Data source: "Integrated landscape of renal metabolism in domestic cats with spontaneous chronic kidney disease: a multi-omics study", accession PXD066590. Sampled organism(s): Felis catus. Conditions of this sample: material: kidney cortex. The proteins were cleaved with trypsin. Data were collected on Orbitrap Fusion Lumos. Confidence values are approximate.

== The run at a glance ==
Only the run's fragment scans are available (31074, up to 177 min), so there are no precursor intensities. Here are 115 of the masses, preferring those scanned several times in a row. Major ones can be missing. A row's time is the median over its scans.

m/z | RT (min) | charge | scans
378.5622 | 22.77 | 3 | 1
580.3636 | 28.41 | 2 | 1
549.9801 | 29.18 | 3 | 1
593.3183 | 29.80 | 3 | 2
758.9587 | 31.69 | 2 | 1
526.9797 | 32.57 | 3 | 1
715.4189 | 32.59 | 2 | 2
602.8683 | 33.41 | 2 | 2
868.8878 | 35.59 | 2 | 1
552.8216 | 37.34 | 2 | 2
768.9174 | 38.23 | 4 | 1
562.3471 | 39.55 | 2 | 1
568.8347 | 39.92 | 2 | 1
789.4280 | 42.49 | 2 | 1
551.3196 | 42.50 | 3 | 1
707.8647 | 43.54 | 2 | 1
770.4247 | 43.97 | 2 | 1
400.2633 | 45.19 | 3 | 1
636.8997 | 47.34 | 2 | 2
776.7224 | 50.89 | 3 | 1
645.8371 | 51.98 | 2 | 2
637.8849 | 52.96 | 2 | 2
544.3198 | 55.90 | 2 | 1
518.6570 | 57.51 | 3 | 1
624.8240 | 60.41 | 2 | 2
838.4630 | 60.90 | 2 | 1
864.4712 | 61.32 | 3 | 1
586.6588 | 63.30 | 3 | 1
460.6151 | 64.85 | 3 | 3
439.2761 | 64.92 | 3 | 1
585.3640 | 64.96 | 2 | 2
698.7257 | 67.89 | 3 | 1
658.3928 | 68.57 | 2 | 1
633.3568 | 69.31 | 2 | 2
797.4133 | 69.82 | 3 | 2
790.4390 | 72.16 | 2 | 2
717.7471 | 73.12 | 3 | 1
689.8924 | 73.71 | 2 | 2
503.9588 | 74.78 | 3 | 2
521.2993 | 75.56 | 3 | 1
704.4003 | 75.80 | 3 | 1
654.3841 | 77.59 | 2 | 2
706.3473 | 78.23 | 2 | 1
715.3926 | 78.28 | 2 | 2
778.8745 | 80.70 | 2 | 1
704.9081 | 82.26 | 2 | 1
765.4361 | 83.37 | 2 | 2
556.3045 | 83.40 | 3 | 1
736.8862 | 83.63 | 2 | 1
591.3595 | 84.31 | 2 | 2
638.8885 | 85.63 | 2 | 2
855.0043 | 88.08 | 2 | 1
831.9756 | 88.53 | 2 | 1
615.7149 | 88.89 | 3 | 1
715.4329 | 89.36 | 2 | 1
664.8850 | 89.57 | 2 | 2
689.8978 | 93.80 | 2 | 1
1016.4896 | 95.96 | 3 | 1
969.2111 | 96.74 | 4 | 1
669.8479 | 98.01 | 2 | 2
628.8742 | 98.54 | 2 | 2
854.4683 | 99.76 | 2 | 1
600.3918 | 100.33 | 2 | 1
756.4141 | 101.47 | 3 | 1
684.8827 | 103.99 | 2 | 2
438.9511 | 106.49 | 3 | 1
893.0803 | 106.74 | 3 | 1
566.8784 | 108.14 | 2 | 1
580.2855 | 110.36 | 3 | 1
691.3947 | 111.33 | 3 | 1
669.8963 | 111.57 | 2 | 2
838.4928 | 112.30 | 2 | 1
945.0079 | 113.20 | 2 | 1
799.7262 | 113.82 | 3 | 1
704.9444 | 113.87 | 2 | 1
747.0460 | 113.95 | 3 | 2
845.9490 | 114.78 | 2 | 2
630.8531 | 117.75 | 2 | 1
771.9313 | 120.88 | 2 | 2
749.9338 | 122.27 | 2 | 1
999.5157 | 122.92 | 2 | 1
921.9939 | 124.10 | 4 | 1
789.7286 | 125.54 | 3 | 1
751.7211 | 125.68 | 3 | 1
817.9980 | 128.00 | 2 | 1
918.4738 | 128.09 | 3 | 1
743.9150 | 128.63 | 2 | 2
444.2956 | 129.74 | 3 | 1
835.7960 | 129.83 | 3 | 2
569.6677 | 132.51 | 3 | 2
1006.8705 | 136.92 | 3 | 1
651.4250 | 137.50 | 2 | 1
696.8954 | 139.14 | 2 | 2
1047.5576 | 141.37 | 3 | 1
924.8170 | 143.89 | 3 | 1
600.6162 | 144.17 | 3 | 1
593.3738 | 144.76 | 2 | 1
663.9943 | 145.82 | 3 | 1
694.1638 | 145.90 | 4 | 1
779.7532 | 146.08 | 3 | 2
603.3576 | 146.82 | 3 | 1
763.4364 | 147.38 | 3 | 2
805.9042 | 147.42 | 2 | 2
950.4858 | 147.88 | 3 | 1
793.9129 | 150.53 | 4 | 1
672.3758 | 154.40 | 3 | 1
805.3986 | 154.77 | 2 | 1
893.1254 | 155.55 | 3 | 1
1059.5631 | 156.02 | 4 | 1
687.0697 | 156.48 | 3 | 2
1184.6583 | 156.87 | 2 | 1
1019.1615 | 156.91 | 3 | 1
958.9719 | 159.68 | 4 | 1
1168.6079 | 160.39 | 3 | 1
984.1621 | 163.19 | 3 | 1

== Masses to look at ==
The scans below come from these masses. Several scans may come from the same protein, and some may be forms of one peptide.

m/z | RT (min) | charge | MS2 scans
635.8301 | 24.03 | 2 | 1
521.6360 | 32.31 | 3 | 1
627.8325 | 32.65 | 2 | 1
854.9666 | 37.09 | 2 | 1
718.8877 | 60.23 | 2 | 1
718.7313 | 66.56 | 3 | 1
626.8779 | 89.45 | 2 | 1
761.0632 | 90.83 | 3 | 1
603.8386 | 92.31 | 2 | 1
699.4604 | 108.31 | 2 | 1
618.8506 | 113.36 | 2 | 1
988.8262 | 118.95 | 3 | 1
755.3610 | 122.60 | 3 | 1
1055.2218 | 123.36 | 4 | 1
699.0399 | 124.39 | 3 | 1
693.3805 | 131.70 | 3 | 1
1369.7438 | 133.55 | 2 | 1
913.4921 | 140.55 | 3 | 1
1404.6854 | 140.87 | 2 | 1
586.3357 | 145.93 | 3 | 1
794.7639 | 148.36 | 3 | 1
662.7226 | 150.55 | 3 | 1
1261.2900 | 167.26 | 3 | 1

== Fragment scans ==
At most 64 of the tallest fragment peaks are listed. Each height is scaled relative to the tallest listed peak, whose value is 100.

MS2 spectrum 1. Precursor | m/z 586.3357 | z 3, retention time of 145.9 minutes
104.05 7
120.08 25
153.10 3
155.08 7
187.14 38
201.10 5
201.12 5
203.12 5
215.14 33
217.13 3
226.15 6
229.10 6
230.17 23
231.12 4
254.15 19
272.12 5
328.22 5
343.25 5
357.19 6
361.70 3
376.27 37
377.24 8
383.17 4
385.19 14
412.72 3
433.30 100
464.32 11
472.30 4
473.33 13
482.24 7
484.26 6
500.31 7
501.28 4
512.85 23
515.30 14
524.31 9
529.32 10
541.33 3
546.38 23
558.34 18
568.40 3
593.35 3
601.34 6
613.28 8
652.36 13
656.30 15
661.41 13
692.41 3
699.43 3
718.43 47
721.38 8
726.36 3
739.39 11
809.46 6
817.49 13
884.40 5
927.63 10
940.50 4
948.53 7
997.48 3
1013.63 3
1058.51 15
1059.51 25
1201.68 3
Assignment: TLLPMPGVMVGDIGK[+229.1629]
ID confidence: very high, 99%
Peak annotations: {"y(2)": 433.30, "y(5)": 718.43, "a(2)": 187.14, "y(1)": 376.27, "b(2)": 215.14, "y(3)": 546.38, "tag ion": 230.17, "PGV internal": 254.15, "MPGV internal": 385.19, "y(8)-H2O 2+": 515.30, "y(4)": 661.41, "y(6)": 817.49, "y(8) 2+": 524.31, "PMPGVM internal": 613.28, "y(7)": 948.53, "PG internal": 155.08, "PMPGV internal": 482.24, "Imm-M": 104.05, "PGVMV internal": 484.26, "b(8)": 809.46, "PM internal": 229.10, "y(10) 2+": 601.34, "PM-CO internal": 201.10, "b(3)": 328.22, "VM-CO internal": 203.12, "VGD internal": 272.12, "PMPG internal": 383.17, "b(9)": 940.50, "VM internal": 231.12, "y(10)": 1201.68}

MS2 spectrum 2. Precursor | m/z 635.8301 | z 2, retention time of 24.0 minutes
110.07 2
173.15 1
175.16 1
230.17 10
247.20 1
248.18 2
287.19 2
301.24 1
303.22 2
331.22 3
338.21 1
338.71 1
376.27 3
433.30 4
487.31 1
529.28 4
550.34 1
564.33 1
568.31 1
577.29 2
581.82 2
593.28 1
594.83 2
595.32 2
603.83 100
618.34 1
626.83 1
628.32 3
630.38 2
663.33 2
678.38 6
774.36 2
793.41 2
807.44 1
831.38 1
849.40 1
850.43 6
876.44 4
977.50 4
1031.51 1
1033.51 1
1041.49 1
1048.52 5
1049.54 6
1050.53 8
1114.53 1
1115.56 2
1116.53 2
Assignment: [+229.1629]-TM[+15.9949]DNMGK[+229.1629]
ID confidence: high, 90%
Peak annotations: {"prec-CH4SO 2+": 603.83, "tag ion": 230.17, "y(4)": 678.38, "b(3)-CH4SO": 529.28, "y(2)": 433.30, "y(6)-CH4SO": 876.44, "b(1)": 331.22, "y(1)": 376.27, "b(5)-CH4SO": 774.36, "a(1)": 303.22, "y(5)": 793.41, "prec-H2O 2+": 626.83, "b(6)-CH4SO": 831.38, "b(3)": 593.28, "y(3)": 564.33}

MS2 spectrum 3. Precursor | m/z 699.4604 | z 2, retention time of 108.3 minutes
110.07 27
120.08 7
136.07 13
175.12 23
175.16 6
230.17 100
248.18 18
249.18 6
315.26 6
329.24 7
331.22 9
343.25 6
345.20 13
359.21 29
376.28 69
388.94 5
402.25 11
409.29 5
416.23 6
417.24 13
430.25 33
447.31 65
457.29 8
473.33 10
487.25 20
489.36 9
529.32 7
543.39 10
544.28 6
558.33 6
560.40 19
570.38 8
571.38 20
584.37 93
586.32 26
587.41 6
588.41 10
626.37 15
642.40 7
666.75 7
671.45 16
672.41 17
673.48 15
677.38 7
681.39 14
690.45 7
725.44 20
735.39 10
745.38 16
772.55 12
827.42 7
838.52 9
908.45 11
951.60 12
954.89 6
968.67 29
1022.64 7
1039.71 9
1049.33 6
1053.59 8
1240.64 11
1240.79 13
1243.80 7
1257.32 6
Assignment: [+229.1629]-EAPVVILAK[+229.1629]
ID confidence: very high, 99%
Peak annotations: {"tag ion": 230.17, "y(1)": 376.28, "y(2)": 447.31, "b(2)": 430.25, "y(7)": 968.67, "b(1)": 359.21, "b(5)": 725.44, "y(3)": 560.40, "b(4)": 626.37, "y(4)": 673.48, "b(7)": 951.60, "y(5)": 772.55, "a(2)": 402.25, "b(6)": 838.52, "a(1)": 331.22, "y(8)": 1039.71, "b(8)": 1022.64, "prec-H2O 2+": 690.45}

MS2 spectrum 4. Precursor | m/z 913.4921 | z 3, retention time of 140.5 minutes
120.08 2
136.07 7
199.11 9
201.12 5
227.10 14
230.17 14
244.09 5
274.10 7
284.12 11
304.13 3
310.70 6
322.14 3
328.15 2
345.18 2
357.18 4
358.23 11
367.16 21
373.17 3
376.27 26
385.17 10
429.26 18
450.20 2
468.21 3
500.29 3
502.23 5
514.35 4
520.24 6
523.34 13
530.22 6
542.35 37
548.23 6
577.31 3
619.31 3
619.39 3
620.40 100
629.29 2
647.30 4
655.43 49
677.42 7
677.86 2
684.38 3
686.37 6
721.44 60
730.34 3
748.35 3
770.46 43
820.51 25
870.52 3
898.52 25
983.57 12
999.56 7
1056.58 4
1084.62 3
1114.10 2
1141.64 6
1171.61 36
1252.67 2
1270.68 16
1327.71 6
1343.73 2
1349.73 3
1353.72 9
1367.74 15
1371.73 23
Assignment: [+229.1629]-QALLN[+0.9840]QTGDVTPEGTYVTPFK[+229.1629]
ID confidence: very high, 99%
Peak annotations: {"y(3)": 620.40, "y(4)": 721.44, "b(4)": 655.43, "b(5)": 770.46, "b(3)": 542.35, "b(9)": 1171.61, "y(1)": 376.27, "b(6)": 898.52, "y(5)": 820.51, "b(11)": 1371.73, "b(2)": 429.26, "b(10)": 1270.68, "y(10)": 1367.74, "tag ion": 230.17, "PE internal": 227.10, "y(2)": 523.34, "y(6)": 983.57, "PEG internal": 284.12, "b(1)": 358.23, "TPEG internal": 385.17, "TP internal": 199.11, "b(11)-H2O": 1353.72, "TGD internal": 274.10, "b(7)": 999.56, "Imm-Y": 136.07, "y(3) 2+": 310.70, "y(8)": 1141.64, "PEGTY internal": 548.23, "VT internal": 201.12, "N[+0.9840]Q internal": 244.09, "PEGTYV internal": 647.30, "LN[+0.9840]Q internal": 357.18, "b(8)": 1056.58, "a(3)": 514.35, "y(7)": 1084.62, "a(6)": 870.52, "TGDV internal": 373.17, "GTY-H2O internal": 304.13, "y(10)-H2O": 1349.73, "y(10) 2+": 684.38, "GTY internal": 322.14, "TPE internal": 328.15, "a(11)": 1343.73, "b(10)-H2O": 1252.67, "Imm-F": 120.08}

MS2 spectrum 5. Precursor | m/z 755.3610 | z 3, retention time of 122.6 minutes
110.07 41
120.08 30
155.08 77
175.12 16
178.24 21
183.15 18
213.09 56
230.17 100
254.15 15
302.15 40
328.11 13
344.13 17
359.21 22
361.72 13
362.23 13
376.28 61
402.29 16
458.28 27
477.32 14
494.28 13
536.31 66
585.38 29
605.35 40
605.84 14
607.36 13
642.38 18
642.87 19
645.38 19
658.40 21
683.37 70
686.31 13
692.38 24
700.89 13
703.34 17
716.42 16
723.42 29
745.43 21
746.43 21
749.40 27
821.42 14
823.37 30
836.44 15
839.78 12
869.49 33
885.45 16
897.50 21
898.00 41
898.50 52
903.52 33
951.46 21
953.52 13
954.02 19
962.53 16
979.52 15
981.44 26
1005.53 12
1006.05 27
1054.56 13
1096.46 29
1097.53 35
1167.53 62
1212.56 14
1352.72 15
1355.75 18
Assignment: [+229.1629]-EVFSGSDTDPDMAFC[+57.0215]K[+229.1629]
ID confidence: very high, 99%
Peak annotations: {"tag ion": 230.17, "y(3)": 683.37, "y(2)": 536.31, "b(9)": 1167.53, "y(1)": 376.28, "b(3)": 605.35, "y(7)": 1097.53, "Imm-F": 120.08, "b(2)": 458.28, "b(5)": 749.40, "b(4)": 692.38, "b(1)": 359.21, "b(7)": 951.46, "PDM internal": 344.13, "y(5)": 885.45, "b(6)": 836.44, "y(8)": 1212.56, "DPD internal": 328.11}

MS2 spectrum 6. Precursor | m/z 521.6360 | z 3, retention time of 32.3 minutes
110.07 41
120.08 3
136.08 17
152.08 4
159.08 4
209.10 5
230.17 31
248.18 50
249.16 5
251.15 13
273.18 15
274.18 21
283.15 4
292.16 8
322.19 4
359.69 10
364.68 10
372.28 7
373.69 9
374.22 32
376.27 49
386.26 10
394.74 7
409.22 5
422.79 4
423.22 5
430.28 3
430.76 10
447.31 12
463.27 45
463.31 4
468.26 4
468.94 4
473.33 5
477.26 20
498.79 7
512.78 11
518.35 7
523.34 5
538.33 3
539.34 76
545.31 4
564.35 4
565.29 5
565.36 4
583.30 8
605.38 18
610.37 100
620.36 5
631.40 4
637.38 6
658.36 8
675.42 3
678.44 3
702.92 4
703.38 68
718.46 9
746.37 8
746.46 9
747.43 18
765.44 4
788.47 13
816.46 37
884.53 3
Assignment: [+229.1629]-EHSYVLSAAK[+229.1629]
ID confidence: very high, 99%
Peak annotations: {"y(1)": 376.27, "Imm-H": 110.07, "tag ion": 230.17, "y(4)": 605.38, "Imm-Y": 136.08, "y(2)": 447.31, "b(4)-H2O 2+": 364.68, "y(5)": 718.46, "b(4) 2+": 373.69, "b(3)": 583.30, "b(3) 2+": 292.16, "b(4)": 746.37, "y(3)": 518.35, "b(3)-H2O": 565.29, "b(5) 2+": 423.22, "b(3)-H2O 2+": 283.15, "y(2)-NH3": 430.28}

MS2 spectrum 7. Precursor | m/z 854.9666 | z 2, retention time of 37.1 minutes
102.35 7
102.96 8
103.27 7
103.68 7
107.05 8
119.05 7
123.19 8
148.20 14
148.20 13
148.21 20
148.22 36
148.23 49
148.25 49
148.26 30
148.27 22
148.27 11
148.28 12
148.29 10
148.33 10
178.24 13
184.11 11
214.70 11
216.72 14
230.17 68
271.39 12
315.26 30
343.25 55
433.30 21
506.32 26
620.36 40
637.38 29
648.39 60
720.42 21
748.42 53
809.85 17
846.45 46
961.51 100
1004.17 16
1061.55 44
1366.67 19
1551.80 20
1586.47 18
Assignment: [+229.1629]-LYNQPTDSQGK[+229.1629]
ID confidence: very high, 99%
Peak annotations: {"y(7)": 961.51, "tag ion": 230.17, "y(4)": 648.39, "b(1)": 343.25, "b(4)": 748.42, "prec-NH3 2+": 846.45, "b(7)": 1061.55, "b(3)": 620.36, "a(1)": 315.26, "b(2)": 506.32, "a(4)": 720.42, "y(2)": 433.30, "y(10)": 1366.67}

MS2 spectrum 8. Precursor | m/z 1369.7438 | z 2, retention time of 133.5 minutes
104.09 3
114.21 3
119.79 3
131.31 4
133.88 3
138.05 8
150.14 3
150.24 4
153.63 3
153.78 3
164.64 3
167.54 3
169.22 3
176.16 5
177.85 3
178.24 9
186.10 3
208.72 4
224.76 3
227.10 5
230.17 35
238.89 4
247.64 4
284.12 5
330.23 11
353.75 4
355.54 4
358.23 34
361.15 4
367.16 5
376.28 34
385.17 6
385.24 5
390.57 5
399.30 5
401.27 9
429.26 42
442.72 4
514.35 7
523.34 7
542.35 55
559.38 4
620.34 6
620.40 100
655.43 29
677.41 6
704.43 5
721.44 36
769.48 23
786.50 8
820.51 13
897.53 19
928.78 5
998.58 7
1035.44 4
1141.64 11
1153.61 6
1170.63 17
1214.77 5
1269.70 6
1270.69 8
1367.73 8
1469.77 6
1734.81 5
Assignment: [+229.1629]-QALLNQTGDVTPEGTYVTPFK[+229.1629] selected as M+1
ID confidence: very high, 99%
Peak annotations: {"y(3)": 620.40, "b(3)": 542.35, "b(2)": 429.26, "y(4)": 721.44, "tag ion": 230.17, "b(1)": 358.23, "y(1)": 376.28, "b(4)": 655.43, "b(5)": 769.48, "b(6)": 897.53, "b(9)": 1170.63, "y(5)": 820.51, "y(8)": 1141.64, "a(1)": 330.23, "a(2)": 401.27, "y(10)": 1367.73, "y(9)": 1270.69, "a(3)": 514.35, "b(7)": 998.58, "y(2)": 523.34, "b(9)-NH3": 1153.61, "b(10)": 1269.70, "TPEG internal": 385.17, "PE internal": 227.10, "PEG internal": 284.12}

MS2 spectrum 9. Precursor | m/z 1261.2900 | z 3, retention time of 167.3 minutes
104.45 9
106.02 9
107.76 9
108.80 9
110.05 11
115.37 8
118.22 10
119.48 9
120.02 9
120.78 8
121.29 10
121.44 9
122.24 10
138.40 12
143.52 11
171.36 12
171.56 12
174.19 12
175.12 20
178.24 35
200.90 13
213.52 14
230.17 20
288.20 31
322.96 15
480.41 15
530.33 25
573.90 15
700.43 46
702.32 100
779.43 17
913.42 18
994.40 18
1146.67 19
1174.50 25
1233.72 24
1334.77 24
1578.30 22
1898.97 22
Assignment: [+229.1629]-NENDPNC[+57.0215]TYEGDNNVLLQQTSGYLLGLLELR
ID confidence: high, 90%
Peak annotations: {"b(4)": 702.32, "y(6)": 700.43, "y(2)": 288.20, "y(4)": 530.33, "b(8)": 1174.50, "y(12)": 1334.77, "y(11)": 1233.72, "tag ion": 230.17, "y(1)": 175.12, "y(10)": 1146.67, "b(6)": 913.42}

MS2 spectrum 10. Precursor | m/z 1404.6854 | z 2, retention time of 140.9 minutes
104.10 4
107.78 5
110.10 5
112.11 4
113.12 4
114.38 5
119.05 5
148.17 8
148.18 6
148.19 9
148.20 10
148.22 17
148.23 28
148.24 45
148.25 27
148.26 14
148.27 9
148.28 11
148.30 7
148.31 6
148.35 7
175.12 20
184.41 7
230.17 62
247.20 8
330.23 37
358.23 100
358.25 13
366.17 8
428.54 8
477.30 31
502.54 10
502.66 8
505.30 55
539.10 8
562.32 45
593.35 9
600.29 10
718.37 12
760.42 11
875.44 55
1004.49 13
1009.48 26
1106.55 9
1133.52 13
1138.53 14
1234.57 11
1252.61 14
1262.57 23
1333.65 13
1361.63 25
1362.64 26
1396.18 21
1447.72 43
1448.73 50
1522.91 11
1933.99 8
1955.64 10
Assignment: [+229.1629]-QFGPTDEEEVPVLEYQTQQWR
ID confidence: very high, 99%
Peak annotations: {"b(1)": 358.23, "tag ion": 230.17, "b(6)": 875.44, "b(2)": 505.30, "y(11) isotope": 1448.73, "b(3)": 562.32, "y(11)": 1447.72, "a(1)": 330.23, "a(2)": 477.30, "y(7)": 1009.48, "b(10) isotope": 1362.64, "b(10)": 1361.63, "b(9)": 1262.57, "prec-NH3 2+": 1396.18, "y(1)": 175.12, "y(8)": 1138.53, "b(8)": 1133.52, "b(7)": 1004.49, "y(10)-NH3": 1333.65, "y(5)": 718.37, "b(5)": 760.42, "y(9)-NH3": 1234.57, "y(4)-NH3": 600.29}

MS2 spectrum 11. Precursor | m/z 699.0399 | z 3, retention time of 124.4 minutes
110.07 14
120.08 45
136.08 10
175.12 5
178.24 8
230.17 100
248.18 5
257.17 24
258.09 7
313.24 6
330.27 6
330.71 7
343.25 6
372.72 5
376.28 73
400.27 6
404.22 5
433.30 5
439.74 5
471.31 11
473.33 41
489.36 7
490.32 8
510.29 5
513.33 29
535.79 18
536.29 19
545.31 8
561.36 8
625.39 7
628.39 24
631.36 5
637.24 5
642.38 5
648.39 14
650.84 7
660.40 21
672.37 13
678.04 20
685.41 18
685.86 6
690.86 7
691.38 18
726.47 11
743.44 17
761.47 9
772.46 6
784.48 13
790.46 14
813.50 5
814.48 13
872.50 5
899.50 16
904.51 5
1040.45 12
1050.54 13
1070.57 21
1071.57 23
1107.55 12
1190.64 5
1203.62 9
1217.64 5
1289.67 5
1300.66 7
Assignment: [+229.1629]-LGLN[+0.9840]GVDNGFAM[+15.9949]FHK[+229.1629]
ID confidence: very high, 98%
Peak annotations: {"tag ion": 230.17, "y(1)": 376.28, "Imm-F": 120.08, "y(2)": 513.33, "b(4)": 628.39, "y(2) 2+": 257.17, "b(9) isotope": 1071.57, "b(9)": 1070.57, "y(3)": 660.40, "b(5)": 685.41, "y(4)-CH4SO": 743.44, "b(7)": 899.50, "Imm-H": 110.07, "y(5)-CH4SO": 814.48, "b(6)": 784.48, "y(3) 2+": 330.71, "b(2)": 400.27, "b(1)": 343.25, "y(5) 2+": 439.74, "b(10)": 1217.64, "y(4) 2+": 404.22}

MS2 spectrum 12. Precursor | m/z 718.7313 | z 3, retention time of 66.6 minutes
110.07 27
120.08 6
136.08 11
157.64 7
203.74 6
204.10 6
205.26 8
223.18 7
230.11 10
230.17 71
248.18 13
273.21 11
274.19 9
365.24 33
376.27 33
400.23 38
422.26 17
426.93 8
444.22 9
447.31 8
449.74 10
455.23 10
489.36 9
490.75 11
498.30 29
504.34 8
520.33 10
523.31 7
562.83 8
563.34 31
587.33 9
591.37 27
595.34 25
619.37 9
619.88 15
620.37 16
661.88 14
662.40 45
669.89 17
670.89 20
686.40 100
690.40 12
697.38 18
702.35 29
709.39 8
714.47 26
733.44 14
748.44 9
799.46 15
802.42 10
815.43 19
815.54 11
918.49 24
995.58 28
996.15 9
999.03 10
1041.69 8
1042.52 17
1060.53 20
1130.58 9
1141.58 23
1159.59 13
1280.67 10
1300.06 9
Assignment: [+229.1629]-EEVDLTGSVPVHANTK[+229.1629]
ID confidence: very high, 99%
Peak annotations: {"tag ion": 230.17, "y(4)": 662.40, "y(5) 2+": 400.23, "y(1)": 376.27, "b(4)": 702.35, "y(7) 2+": 498.30, "y(7)": 995.58, "y(3)": 591.37, "Imm-H": 110.07, "b(9)-H2O": 1141.58, "b(8)": 1060.53, "b(5)": 815.43, "b(8)-H2O": 1042.52, "y(5)": 799.46, "b(9)": 1159.59, "b(3)": 587.33}

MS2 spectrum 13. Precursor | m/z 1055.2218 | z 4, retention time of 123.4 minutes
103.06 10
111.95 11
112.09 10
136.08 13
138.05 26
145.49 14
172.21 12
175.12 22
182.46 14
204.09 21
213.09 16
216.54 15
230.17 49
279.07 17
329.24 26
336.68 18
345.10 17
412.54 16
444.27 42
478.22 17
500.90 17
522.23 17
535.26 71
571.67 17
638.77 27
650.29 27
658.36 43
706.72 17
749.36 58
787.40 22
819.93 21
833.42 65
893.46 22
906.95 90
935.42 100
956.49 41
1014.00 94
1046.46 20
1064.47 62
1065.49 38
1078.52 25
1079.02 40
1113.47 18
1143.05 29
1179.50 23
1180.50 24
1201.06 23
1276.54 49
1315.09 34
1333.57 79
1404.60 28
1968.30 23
Assignment: [+229.1629]-VDVDEYDENK[+229.1629]FVDEEDGGDGQAGPDEGEVDSC[+57.0215]LR
ID confidence: very high, 99%
Peak annotations: {"y(8)": 935.42, "b(13) 2+": 1014.00, "b(11) 2+": 906.95, "y(12)": 1333.57, "y(4)": 535.26, "b(10) 2+": 833.42, "y(9)": 1064.47, "y(6)": 749.36, "tag ion": 230.17, "y(11)": 1276.54, "b(4)": 658.36, "b(2)": 444.27, "b(12) 2+": 956.49, "b(14) 2+ isotope": 1079.02, "b(7)": 1065.49, "b(19) 2+": 1315.09, "b(15) 2+": 1143.05, "y(13)": 1404.60, "y(5)": 650.29, "y(11) 2+": 638.77, "b(1)": 329.24, "b(14) 2+": 1078.52, "y(10) isotope": 1180.50, "y(10)": 1179.50, "y(1)": 175.12, "b(5)": 787.40, "y(9)-H2O": 1046.46, "DGGD internal": 345.10, "PD internal": 213.09, "Imm-Y": 136.08, "Imm-R-NH3": 112.09}

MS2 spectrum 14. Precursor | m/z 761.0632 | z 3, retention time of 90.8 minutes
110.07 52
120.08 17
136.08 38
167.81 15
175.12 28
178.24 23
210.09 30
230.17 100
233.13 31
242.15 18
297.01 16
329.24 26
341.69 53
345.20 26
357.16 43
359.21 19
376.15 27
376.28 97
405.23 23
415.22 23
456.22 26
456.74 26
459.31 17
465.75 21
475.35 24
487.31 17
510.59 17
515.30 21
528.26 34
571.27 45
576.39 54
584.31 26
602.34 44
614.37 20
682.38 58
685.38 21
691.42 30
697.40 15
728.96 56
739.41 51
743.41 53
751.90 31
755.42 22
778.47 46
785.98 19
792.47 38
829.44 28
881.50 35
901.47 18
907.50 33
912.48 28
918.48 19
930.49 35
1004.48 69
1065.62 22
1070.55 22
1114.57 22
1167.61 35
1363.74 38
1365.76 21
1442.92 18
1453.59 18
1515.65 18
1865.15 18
Assignment: [+229.1629]-VHTDFTPSPYDTDSLK[+229.1629]
ID confidence: very high, 99%
Peak annotations: {"tag ion": 230.17, "y(1)": 376.28, "b(4)": 682.38, "y(3)": 576.39, "b(4) 2+": 341.69, "Imm-H": 110.07, "y(5)": 792.47, "Imm-Y": 136.08, "b(6)": 930.49, "y(8)": 1167.61, "y(6)": 907.50, "y(4)": 691.42, "b(6)-H2O": 912.48, "b(5)": 829.44, "PYD internal": 376.15, "b(6)-H2O 2+": 456.74, "y(8) 2+": 584.31, "b(1)": 329.24, "b(5) 2+": 415.22, "y(7)": 1070.55, "b(8)": 1114.57, "b(6) 2+": 465.75, "Imm-F": 120.08}

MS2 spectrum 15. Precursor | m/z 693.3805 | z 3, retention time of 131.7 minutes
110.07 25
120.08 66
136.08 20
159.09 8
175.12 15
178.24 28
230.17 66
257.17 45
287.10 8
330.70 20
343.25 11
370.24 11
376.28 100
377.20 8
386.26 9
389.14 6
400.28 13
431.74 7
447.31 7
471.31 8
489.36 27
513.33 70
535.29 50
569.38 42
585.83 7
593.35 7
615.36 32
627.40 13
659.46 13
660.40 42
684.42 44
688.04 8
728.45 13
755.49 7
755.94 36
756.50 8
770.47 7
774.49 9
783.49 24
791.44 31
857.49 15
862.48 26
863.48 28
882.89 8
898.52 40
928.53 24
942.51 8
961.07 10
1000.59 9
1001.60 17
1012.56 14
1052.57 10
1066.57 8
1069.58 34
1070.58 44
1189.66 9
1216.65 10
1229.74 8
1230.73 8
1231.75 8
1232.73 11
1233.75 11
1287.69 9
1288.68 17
Relative to scan 11, the neutral mass is about 16.98 Da lighter. The peaks in common include that scan's b(1), b(2), y(1), y(2), y(2) 2+, y(3) and y(3) 2+.
Assignment: [+229.1629]-LGLNGVDNGFAMFHK[+229.1629]
ID confidence: very high, 99%
Peak annotations: {"y(1)": 376.28, "y(2)": 513.33, "tag ion": 230.17, "Imm-F": 120.08, "y(2) 2+": 257.17, "b(5)": 684.42, "b(9) isotope": 1070.58, "y(3)": 660.40, "b(7)": 898.52, "b(9)": 1069.58, "y(4)": 791.44, "y(5) isotope": 863.48, "y(5)": 862.48, "Imm-H": 110.07, "b(6)": 783.49, "y(3) 2+": 330.70, "b(8)": 1012.56, "b(4)": 627.40, "b(2)": 400.28, "b(1)": 343.25, "b(10)": 1216.65, "b(11)": 1287.69, "y(7)": 1066.57, "DNG internal": 287.10, "a(6)": 755.49, "y(5) 2+": 431.74}

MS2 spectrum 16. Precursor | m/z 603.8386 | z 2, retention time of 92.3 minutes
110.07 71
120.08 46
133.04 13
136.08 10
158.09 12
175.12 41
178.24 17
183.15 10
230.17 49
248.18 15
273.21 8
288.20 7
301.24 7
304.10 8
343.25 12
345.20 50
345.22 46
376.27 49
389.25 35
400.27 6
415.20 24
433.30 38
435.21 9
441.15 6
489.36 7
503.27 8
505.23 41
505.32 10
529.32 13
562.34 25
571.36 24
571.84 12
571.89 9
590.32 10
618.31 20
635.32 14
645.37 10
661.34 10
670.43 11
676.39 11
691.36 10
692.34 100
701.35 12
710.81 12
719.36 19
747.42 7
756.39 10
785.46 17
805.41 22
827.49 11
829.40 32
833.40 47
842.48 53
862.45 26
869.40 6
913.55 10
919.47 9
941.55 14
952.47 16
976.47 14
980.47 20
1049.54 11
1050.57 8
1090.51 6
Assignment: [+229.1629]-DLAFAN[+0.9840]GIR
ID confidence: very high, 99%
Peak annotations: {"b(1)": 345.20, "tag ion": 230.17, "Imm-F": 120.08, "y(3)": 345.22, "y(1)": 175.12, "b(6)": 862.45, "b(3)": 529.32, "y(1)-NH3": 158.09, "b(4)": 676.39, "y(6)-NH3": 661.34, "b(7)": 919.47, "b(5)": 747.42, "y(2)": 288.20}

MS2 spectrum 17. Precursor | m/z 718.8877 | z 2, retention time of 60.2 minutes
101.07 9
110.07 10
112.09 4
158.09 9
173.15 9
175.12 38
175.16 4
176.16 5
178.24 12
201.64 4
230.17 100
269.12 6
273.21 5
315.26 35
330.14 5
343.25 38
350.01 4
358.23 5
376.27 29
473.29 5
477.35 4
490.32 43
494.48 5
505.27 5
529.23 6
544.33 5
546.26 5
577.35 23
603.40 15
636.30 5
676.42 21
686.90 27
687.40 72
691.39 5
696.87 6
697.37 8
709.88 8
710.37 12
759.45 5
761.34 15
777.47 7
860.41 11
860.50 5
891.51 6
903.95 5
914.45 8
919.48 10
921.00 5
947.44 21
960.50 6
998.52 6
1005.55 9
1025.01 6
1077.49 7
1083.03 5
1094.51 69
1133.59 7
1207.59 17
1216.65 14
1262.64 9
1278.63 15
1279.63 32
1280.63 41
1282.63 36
Assignment: [+229.1629]-IFSVTNGGQER
ID confidence: very high, 99%
Peak annotations: {"tag ion": 230.17, "y(10)": 1094.51, "b(2)": 490.32, "y(1)": 175.12, "b(1)": 343.25, "a(1)": 315.26, "b(3)": 577.35, "y(9)": 947.44, "b(4)": 676.42, "y(7)": 761.34, "prec-NH3 2+": 710.37, "y(8)": 860.41, "y(1)-NH3": 158.09, "Imm-Q": 101.07, "b(10)": 1262.64, "b(8)": 1005.55, "prec-H2O 2+": 709.88, "b(5)": 777.47, "y(10)-NH3": 1077.49, "b(9)": 1133.59, "b(6)": 891.51, "y(5)-NH3": 529.23, "b(5)-H2O": 759.45, "y(5)": 546.26, "TNGG internal": 330.14, "Imm-R-NH3": 112.09}

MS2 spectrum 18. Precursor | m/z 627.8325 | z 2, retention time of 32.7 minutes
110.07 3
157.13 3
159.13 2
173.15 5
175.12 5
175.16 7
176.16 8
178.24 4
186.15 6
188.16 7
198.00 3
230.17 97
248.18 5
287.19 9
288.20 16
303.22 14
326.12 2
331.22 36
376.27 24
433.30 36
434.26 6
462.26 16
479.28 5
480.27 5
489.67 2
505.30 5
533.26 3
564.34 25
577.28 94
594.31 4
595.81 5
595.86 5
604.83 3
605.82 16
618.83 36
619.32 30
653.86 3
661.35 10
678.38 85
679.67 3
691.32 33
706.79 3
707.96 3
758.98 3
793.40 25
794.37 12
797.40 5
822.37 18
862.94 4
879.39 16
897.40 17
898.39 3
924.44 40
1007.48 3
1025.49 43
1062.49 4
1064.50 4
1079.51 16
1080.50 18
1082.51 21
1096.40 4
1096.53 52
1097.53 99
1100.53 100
Compared with scan 2, this peptide measures about 16.00 Da lighter. The peaks in common include that scan's b(1), y(1), y(2), y(3), y(4) and y(5). Shifted by that mass: scan 2's b(3) to 577.28.
Assignment: [+229.1629]-TMDNMGK[+229.1629]
ID confidence: very high, 99%
Peak annotations: {"tag ion": 230.17, "b(3)": 577.28, "y(4)": 678.38, "y(6)": 924.44, "b(1)": 331.22, "y(2)": 433.30, "prec-H2O 2+": 618.83, "b(4)": 691.32, "prec-NH3 2+": 619.32, "y(5)": 793.40, "y(3)": 564.34, "y(1)": 376.27, "b(5)": 822.37, "b(2)": 462.26, "b(6)": 879.39, "a(1)": 303.22, "a(5)": 794.37, "y(4)-NH3": 661.35, "a(2)": 434.26}

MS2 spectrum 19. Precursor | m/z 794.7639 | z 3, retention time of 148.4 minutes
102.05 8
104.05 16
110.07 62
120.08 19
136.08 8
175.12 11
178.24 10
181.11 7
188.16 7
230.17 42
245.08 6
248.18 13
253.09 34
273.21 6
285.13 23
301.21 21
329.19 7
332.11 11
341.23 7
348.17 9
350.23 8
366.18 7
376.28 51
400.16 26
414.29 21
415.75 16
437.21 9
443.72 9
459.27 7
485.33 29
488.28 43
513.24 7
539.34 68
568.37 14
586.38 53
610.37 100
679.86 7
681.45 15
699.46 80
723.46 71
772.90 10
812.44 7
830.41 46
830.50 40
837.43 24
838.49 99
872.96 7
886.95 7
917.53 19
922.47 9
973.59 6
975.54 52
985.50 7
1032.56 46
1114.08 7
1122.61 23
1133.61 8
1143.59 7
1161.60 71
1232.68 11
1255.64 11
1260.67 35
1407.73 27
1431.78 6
Assignment: [+229.1629]-AIATLMSDEVFHDIAYK[+229.1629]
ID confidence: very high, 99%
Peak annotations: {"y(3)": 610.37, "y(5)": 838.49, "b(5)": 699.46, "b(9)": 1161.60, "y(4)": 723.46, "y(2)": 539.34, "Imm-H": 110.07, "b(4)": 586.38, "y(6)": 975.54, "y(1)": 376.28, "b(13) 2+": 830.41, "b(8)": 1032.56, "y(6) 2+": 488.28, "tag ion": 230.17, "b(6)": 830.50, "b(10)": 1260.67, "HD internal": 253.09, "b(3)": 485.33, "b(11)": 1407.73, "FHD internal": 400.16, "FH internal": 285.13, "y(7)": 1122.61, "b(1)": 301.21, "b(2)": 414.29, "b(7)": 917.53, "Imm-F": 120.08, "Imm-M": 104.05, "b(5)-H2O": 681.45, "b(4)-H2O": 568.37, "a(10)": 1232.68, "SDE internal": 332.11, "b(12) 2+": 772.90, "HDIA internal": 437.21, "b(15) 2+": 922.47, "a(9)": 1133.61, "Imm-Y": 136.08, "Imm-E": 102.05, "EVFH internal": 513.24, "b(14) 2+": 886.95, "HDI internal": 366.18, "b(9)-H2O": 1143.59, "a(1)": 273.21, "DE internal": 245.08}

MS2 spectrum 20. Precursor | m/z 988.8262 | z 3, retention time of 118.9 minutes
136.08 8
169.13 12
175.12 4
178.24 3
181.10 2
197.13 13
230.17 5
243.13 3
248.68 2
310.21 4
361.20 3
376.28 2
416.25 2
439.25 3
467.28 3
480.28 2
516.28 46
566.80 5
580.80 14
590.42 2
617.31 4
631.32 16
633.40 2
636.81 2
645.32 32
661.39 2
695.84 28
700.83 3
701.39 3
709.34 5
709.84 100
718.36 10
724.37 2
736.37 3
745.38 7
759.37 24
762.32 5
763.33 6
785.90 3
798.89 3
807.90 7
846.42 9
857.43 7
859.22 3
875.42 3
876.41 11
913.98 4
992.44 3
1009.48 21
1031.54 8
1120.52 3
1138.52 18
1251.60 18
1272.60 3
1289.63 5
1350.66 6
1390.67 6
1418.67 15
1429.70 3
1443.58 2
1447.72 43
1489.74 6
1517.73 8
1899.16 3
Relative to scan 10, the neutral mass is about 156.10 Da heavier. The peaks in common include that scan's y(1), y(5), y(7), y(8) and y(11). Moved by the same mass: that scan's b(6) to 1031.54 (b(7) here), b(8) to 1289.63 (b(9) here), b(9) to 1418.67 (b(10) here), b(10) to 1517.73 (b(11) here).
Assignment: [+229.1629]-RQFGPTDEEEVPVLEYQTQQWR
ID confidence: very high, 99%
Peak annotations: {"b(10) 2+": 709.84, "b(7) 2+": 516.28, "y(11)": 1447.72, "b(9) 2+": 645.32, "b(11) 2+": 759.37, "y(7)": 1009.48, "y(8)": 1138.52, "y(9)": 1251.60, "b(10)": 1418.67, "b(8) 2+": 580.80, "VP internal": 197.13, "VP-CO internal": 169.13, "y(5)": 718.36, "y(6)": 846.42, "b(7)": 1031.54, "b(11)": 1517.73, "Imm-Y": 136.08, "b(13) 2+": 857.43, "b(12) 2+": 807.90, "y(10)": 1350.66, "a(10)": 1390.67, "a(11)": 1489.74, "tag ion": 230.17, "b(9)": 1289.63, "PVL internal": 310.21, "b(14) 2+": 913.98, "y(4)": 617.31, "y(1)": 175.12, "PVLE internal": 439.25, "LE internal": 243.13, "b(9)-NH3": 1272.60, "b(10)-H2O 2+": 700.83, "b(4)-NH3": 701.39, "y(2)": 361.20, "y(11)-H2O": 1429.70, "y(8)-H2O": 1120.52, "b(12)-H2O 2+": 798.89, "a(3)": 633.40, "y(11) 2+": 724.37}

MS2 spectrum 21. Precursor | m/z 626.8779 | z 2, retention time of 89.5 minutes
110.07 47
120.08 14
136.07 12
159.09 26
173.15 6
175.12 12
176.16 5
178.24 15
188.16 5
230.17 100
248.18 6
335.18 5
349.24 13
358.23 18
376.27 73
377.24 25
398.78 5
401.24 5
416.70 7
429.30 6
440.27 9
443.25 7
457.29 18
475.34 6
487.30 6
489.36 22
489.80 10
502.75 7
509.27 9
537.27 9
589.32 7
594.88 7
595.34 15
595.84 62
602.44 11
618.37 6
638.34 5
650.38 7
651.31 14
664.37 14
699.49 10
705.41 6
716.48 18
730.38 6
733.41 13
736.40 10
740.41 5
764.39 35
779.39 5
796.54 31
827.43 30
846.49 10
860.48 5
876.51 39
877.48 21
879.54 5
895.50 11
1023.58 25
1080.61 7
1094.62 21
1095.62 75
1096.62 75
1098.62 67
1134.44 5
Assignment: [+229.1629]-FC[+57.0215]GGLIK[+229.1629]
ID confidence: very high, 99%
Peak annotations: {"tag ion": 230.17, "y(1)": 376.27, "y(6)": 876.51, "b(5)": 764.39, "b(1)": 377.24, "y(2)": 489.36, "b(6)": 877.48, "y(5)": 716.48, "Imm-F": 120.08, "b(4)": 651.31, "a(1)": 349.24, "y(3)": 602.44, "a(5)": 736.40, "a(2)": 509.27, "b(2)": 537.27, "prec-NH3 2+": 618.37}

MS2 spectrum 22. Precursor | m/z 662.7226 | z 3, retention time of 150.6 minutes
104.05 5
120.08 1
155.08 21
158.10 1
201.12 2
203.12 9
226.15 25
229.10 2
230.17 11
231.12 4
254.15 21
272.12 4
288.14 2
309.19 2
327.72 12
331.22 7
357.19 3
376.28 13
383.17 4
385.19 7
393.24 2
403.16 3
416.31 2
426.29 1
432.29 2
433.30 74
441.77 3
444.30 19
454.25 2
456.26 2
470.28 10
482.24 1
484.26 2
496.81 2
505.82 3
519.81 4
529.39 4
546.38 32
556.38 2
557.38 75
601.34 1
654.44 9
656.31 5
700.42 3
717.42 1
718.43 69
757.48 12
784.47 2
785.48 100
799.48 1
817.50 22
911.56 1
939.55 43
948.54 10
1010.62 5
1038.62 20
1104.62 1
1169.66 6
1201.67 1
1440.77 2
Compared with scan 1, this peptide measures about 229.16 Da heavier. The peaks in common include that scan's y(1), y(2), y(3), y(5), y(6), y(7), y(10) and y(10) 2+. Moved by the same mass: scan 1's b(2) to 444.30, b(3) to 557.38, b(8) to 1038.62, b(9) to 1169.66.
Assignment: [+229.1629]-TLLPMPGVMVGDIGK[+229.1629]
ID confidence: very high, 99%
Peak annotations: {"b(5)": 785.48, "b(3)": 557.38, "y(2)": 433.30, "y(5)": 718.43, "b(7)": 939.55, "y(3)": 546.38, "y(6)": 817.50, "PGV internal": 254.15, "PG internal": 155.08, "b(8)": 1038.62, "b(2)": 444.30, "y(1)": 376.28, "a(5)": 757.48, "tag ion": 230.17, "y(7)": 948.54, "b(4)": 654.44, "VM-CO internal": 203.12, "MPGV internal": 385.19, "b(1)": 331.22, "b(9)": 1169.66, "Imm-M": 104.05, "a(8)": 1010.62, "VGD internal": 272.12, "VM internal": 231.12, "a(3)": 529.39, "PMPG internal": 383.17, "MVGD internal": 403.16, "y(5)-H2O": 700.42, "a(2)": 416.31, "PGVMV internal": 484.26, "b(12)": 1440.77, "PM internal": 229.10, "GVM internal": 288.14, "y(9)": 1104.62, "y(10)": 1201.67, "y(10) 2+": 601.34, "PMPGV internal": 482.24, "y(6)-H2O": 799.48, "a(7)": 911.56, "b(2)-H2O": 426.29}

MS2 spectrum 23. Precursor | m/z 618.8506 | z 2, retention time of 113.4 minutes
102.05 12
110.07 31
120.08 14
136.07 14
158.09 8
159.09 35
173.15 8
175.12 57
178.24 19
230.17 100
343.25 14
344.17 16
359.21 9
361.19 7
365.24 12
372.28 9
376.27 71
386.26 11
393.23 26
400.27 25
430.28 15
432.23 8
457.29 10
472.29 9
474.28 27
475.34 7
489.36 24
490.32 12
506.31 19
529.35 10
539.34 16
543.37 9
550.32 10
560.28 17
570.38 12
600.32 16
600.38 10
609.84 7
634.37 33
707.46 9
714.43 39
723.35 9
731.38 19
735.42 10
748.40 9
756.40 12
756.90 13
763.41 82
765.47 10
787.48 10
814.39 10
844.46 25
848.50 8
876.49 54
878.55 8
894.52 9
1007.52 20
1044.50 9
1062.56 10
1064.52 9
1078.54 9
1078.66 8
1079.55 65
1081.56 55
Assignment: [+229.1629]-YIQELWR
ID confidence: very high, 99%
Peak annotations: {"tag ion": 230.17, "b(4)": 763.41, "y(1)": 175.12, "b(5)": 876.49, "Imm-W": 159.09, "b(3)": 634.37, "y(3)": 474.28, "b(1)": 393.23, "y(6)": 844.46, "b(2)": 506.31, "y(5)": 731.38, "y(2)-NH3": 344.17, "Imm-Y": 136.07, "a(1)": 365.24, "Imm-E": 102.05, "a(4)": 735.42, "a(5)": 848.50, "y(1)-NH3": 158.09, "y(2)": 361.19, "prec-H2O 2+": 609.84}

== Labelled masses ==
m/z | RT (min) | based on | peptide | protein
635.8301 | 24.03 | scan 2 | [+229.1629]-TM[+15.9949]DNMGK[+229.1629] | MAOA
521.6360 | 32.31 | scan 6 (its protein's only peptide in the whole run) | [+229.1629]-EHSYVLSAAK[+229.1629] | ZNF185 (rests on one peptide)
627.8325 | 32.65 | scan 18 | [+229.1629]-TMDNMGK[+229.1629] | MAOA
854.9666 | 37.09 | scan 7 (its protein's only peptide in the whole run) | [+229.1629]-LYNQPTDSQGK[+229.1629] | SLC25A35 (rests on one peptide)
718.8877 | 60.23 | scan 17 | [+229.1629]-IFSVTNGGQER | MAOA
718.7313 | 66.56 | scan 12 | [+229.1629]-EEVDLTGSVPVHANTK[+229.1629] | LARS2
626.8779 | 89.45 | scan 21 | [+229.1629]-FC[+57.0215]GGLIK[+229.1629] | SLC4A4
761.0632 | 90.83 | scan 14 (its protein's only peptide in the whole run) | [+229.1629]-VHTDFTPSPYDTDSLK[+229.1629] | SAMSN1 (rests on one peptide)
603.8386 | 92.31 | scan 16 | [+229.1629]-DLAFAN[+0.9840]GIR | SGPL1
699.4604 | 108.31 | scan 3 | [+229.1629]-EAPVVILAK[+229.1629] | LARS2
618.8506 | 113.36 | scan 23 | [+229.1629]-YIQELWR | FGF3
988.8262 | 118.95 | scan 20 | [+229.1629]-RQFGPTDEEEVPVLEYQTQQWR | ACOX3
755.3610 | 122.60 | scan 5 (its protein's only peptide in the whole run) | [+229.1629]-EVFSGSDTDPDMAFC[+57.0215]K[+229.1629] | PLOD3 (rests on one peptide)
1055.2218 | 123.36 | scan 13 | [+229.1629]-VDVDEYDENK[+229.1629]FVDEEDGGDGQAGPDEGEVDSC[+57.0215]LR | ARPC5
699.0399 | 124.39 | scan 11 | [+229.1629]-LGLN[+0.9840]GVDNGFAM[+15.9949]FHK[+229.1629] | ACOX3
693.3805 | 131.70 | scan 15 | [+229.1629]-LGLNGVDNGFAMFHK[+229.1629] | ACOX3
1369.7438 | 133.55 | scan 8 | [+229.1629]-QALLNQTGDVTPEGTYVTPFK[+229.1629] selected as M+1 | ACOX3
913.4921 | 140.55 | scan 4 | [+229.1629]-QALLN[+0.9840]QTGDVTPEGTYVTPFK[+229.1629] | ACOX3
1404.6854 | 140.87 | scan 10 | [+229.1629]-QFGPTDEEEVPVLEYQTQQWR | ACOX3
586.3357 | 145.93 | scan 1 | TLLPMPGVMVGDIGK[+229.1629] | ACOX3
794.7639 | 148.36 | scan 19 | [+229.1629]-AIATLMSDEVFHDIAYK[+229.1629] | SLC4A4
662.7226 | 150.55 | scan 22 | [+229.1629]-TLLPMPGVMVGDIGK[+229.1629] | ACOX3
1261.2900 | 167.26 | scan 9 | [+229.1629]-NENDPNC[+57.0215]TYEGDNNVLLQQTSGYLLGLLELR | ACOX3

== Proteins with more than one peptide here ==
- Scans 1, 4, 8, 9, 10, 11, 15, 20 and 22: 6 peptides of Acyl-coenzyme A oxidase (ACOX3, A0ABI7Z2U2). These scans cover residues 235-249, 251-265, 271-291, 334-355 and 442-472 of its 700 residues.
- Scans 2, 17 and 18: 2 peptides of Amine oxidase (MAOA, A0ABI7VTN5). These scans cover residues 729-735 and 806-816 of its 1126 residues.
- Scans 3 and 12: 2 peptides of leucine--tRNA ligase (LARS2, A0ABI8AK45). These scans cover residues 355-363 and 615-630 of its 903 residues.
- Scans 19 and 21: 2 peptides of Anion exchange protein (SLC4A4, A0ABI7XV37). These scans cover residues 410-426 and 511-517 of its 1148 residues.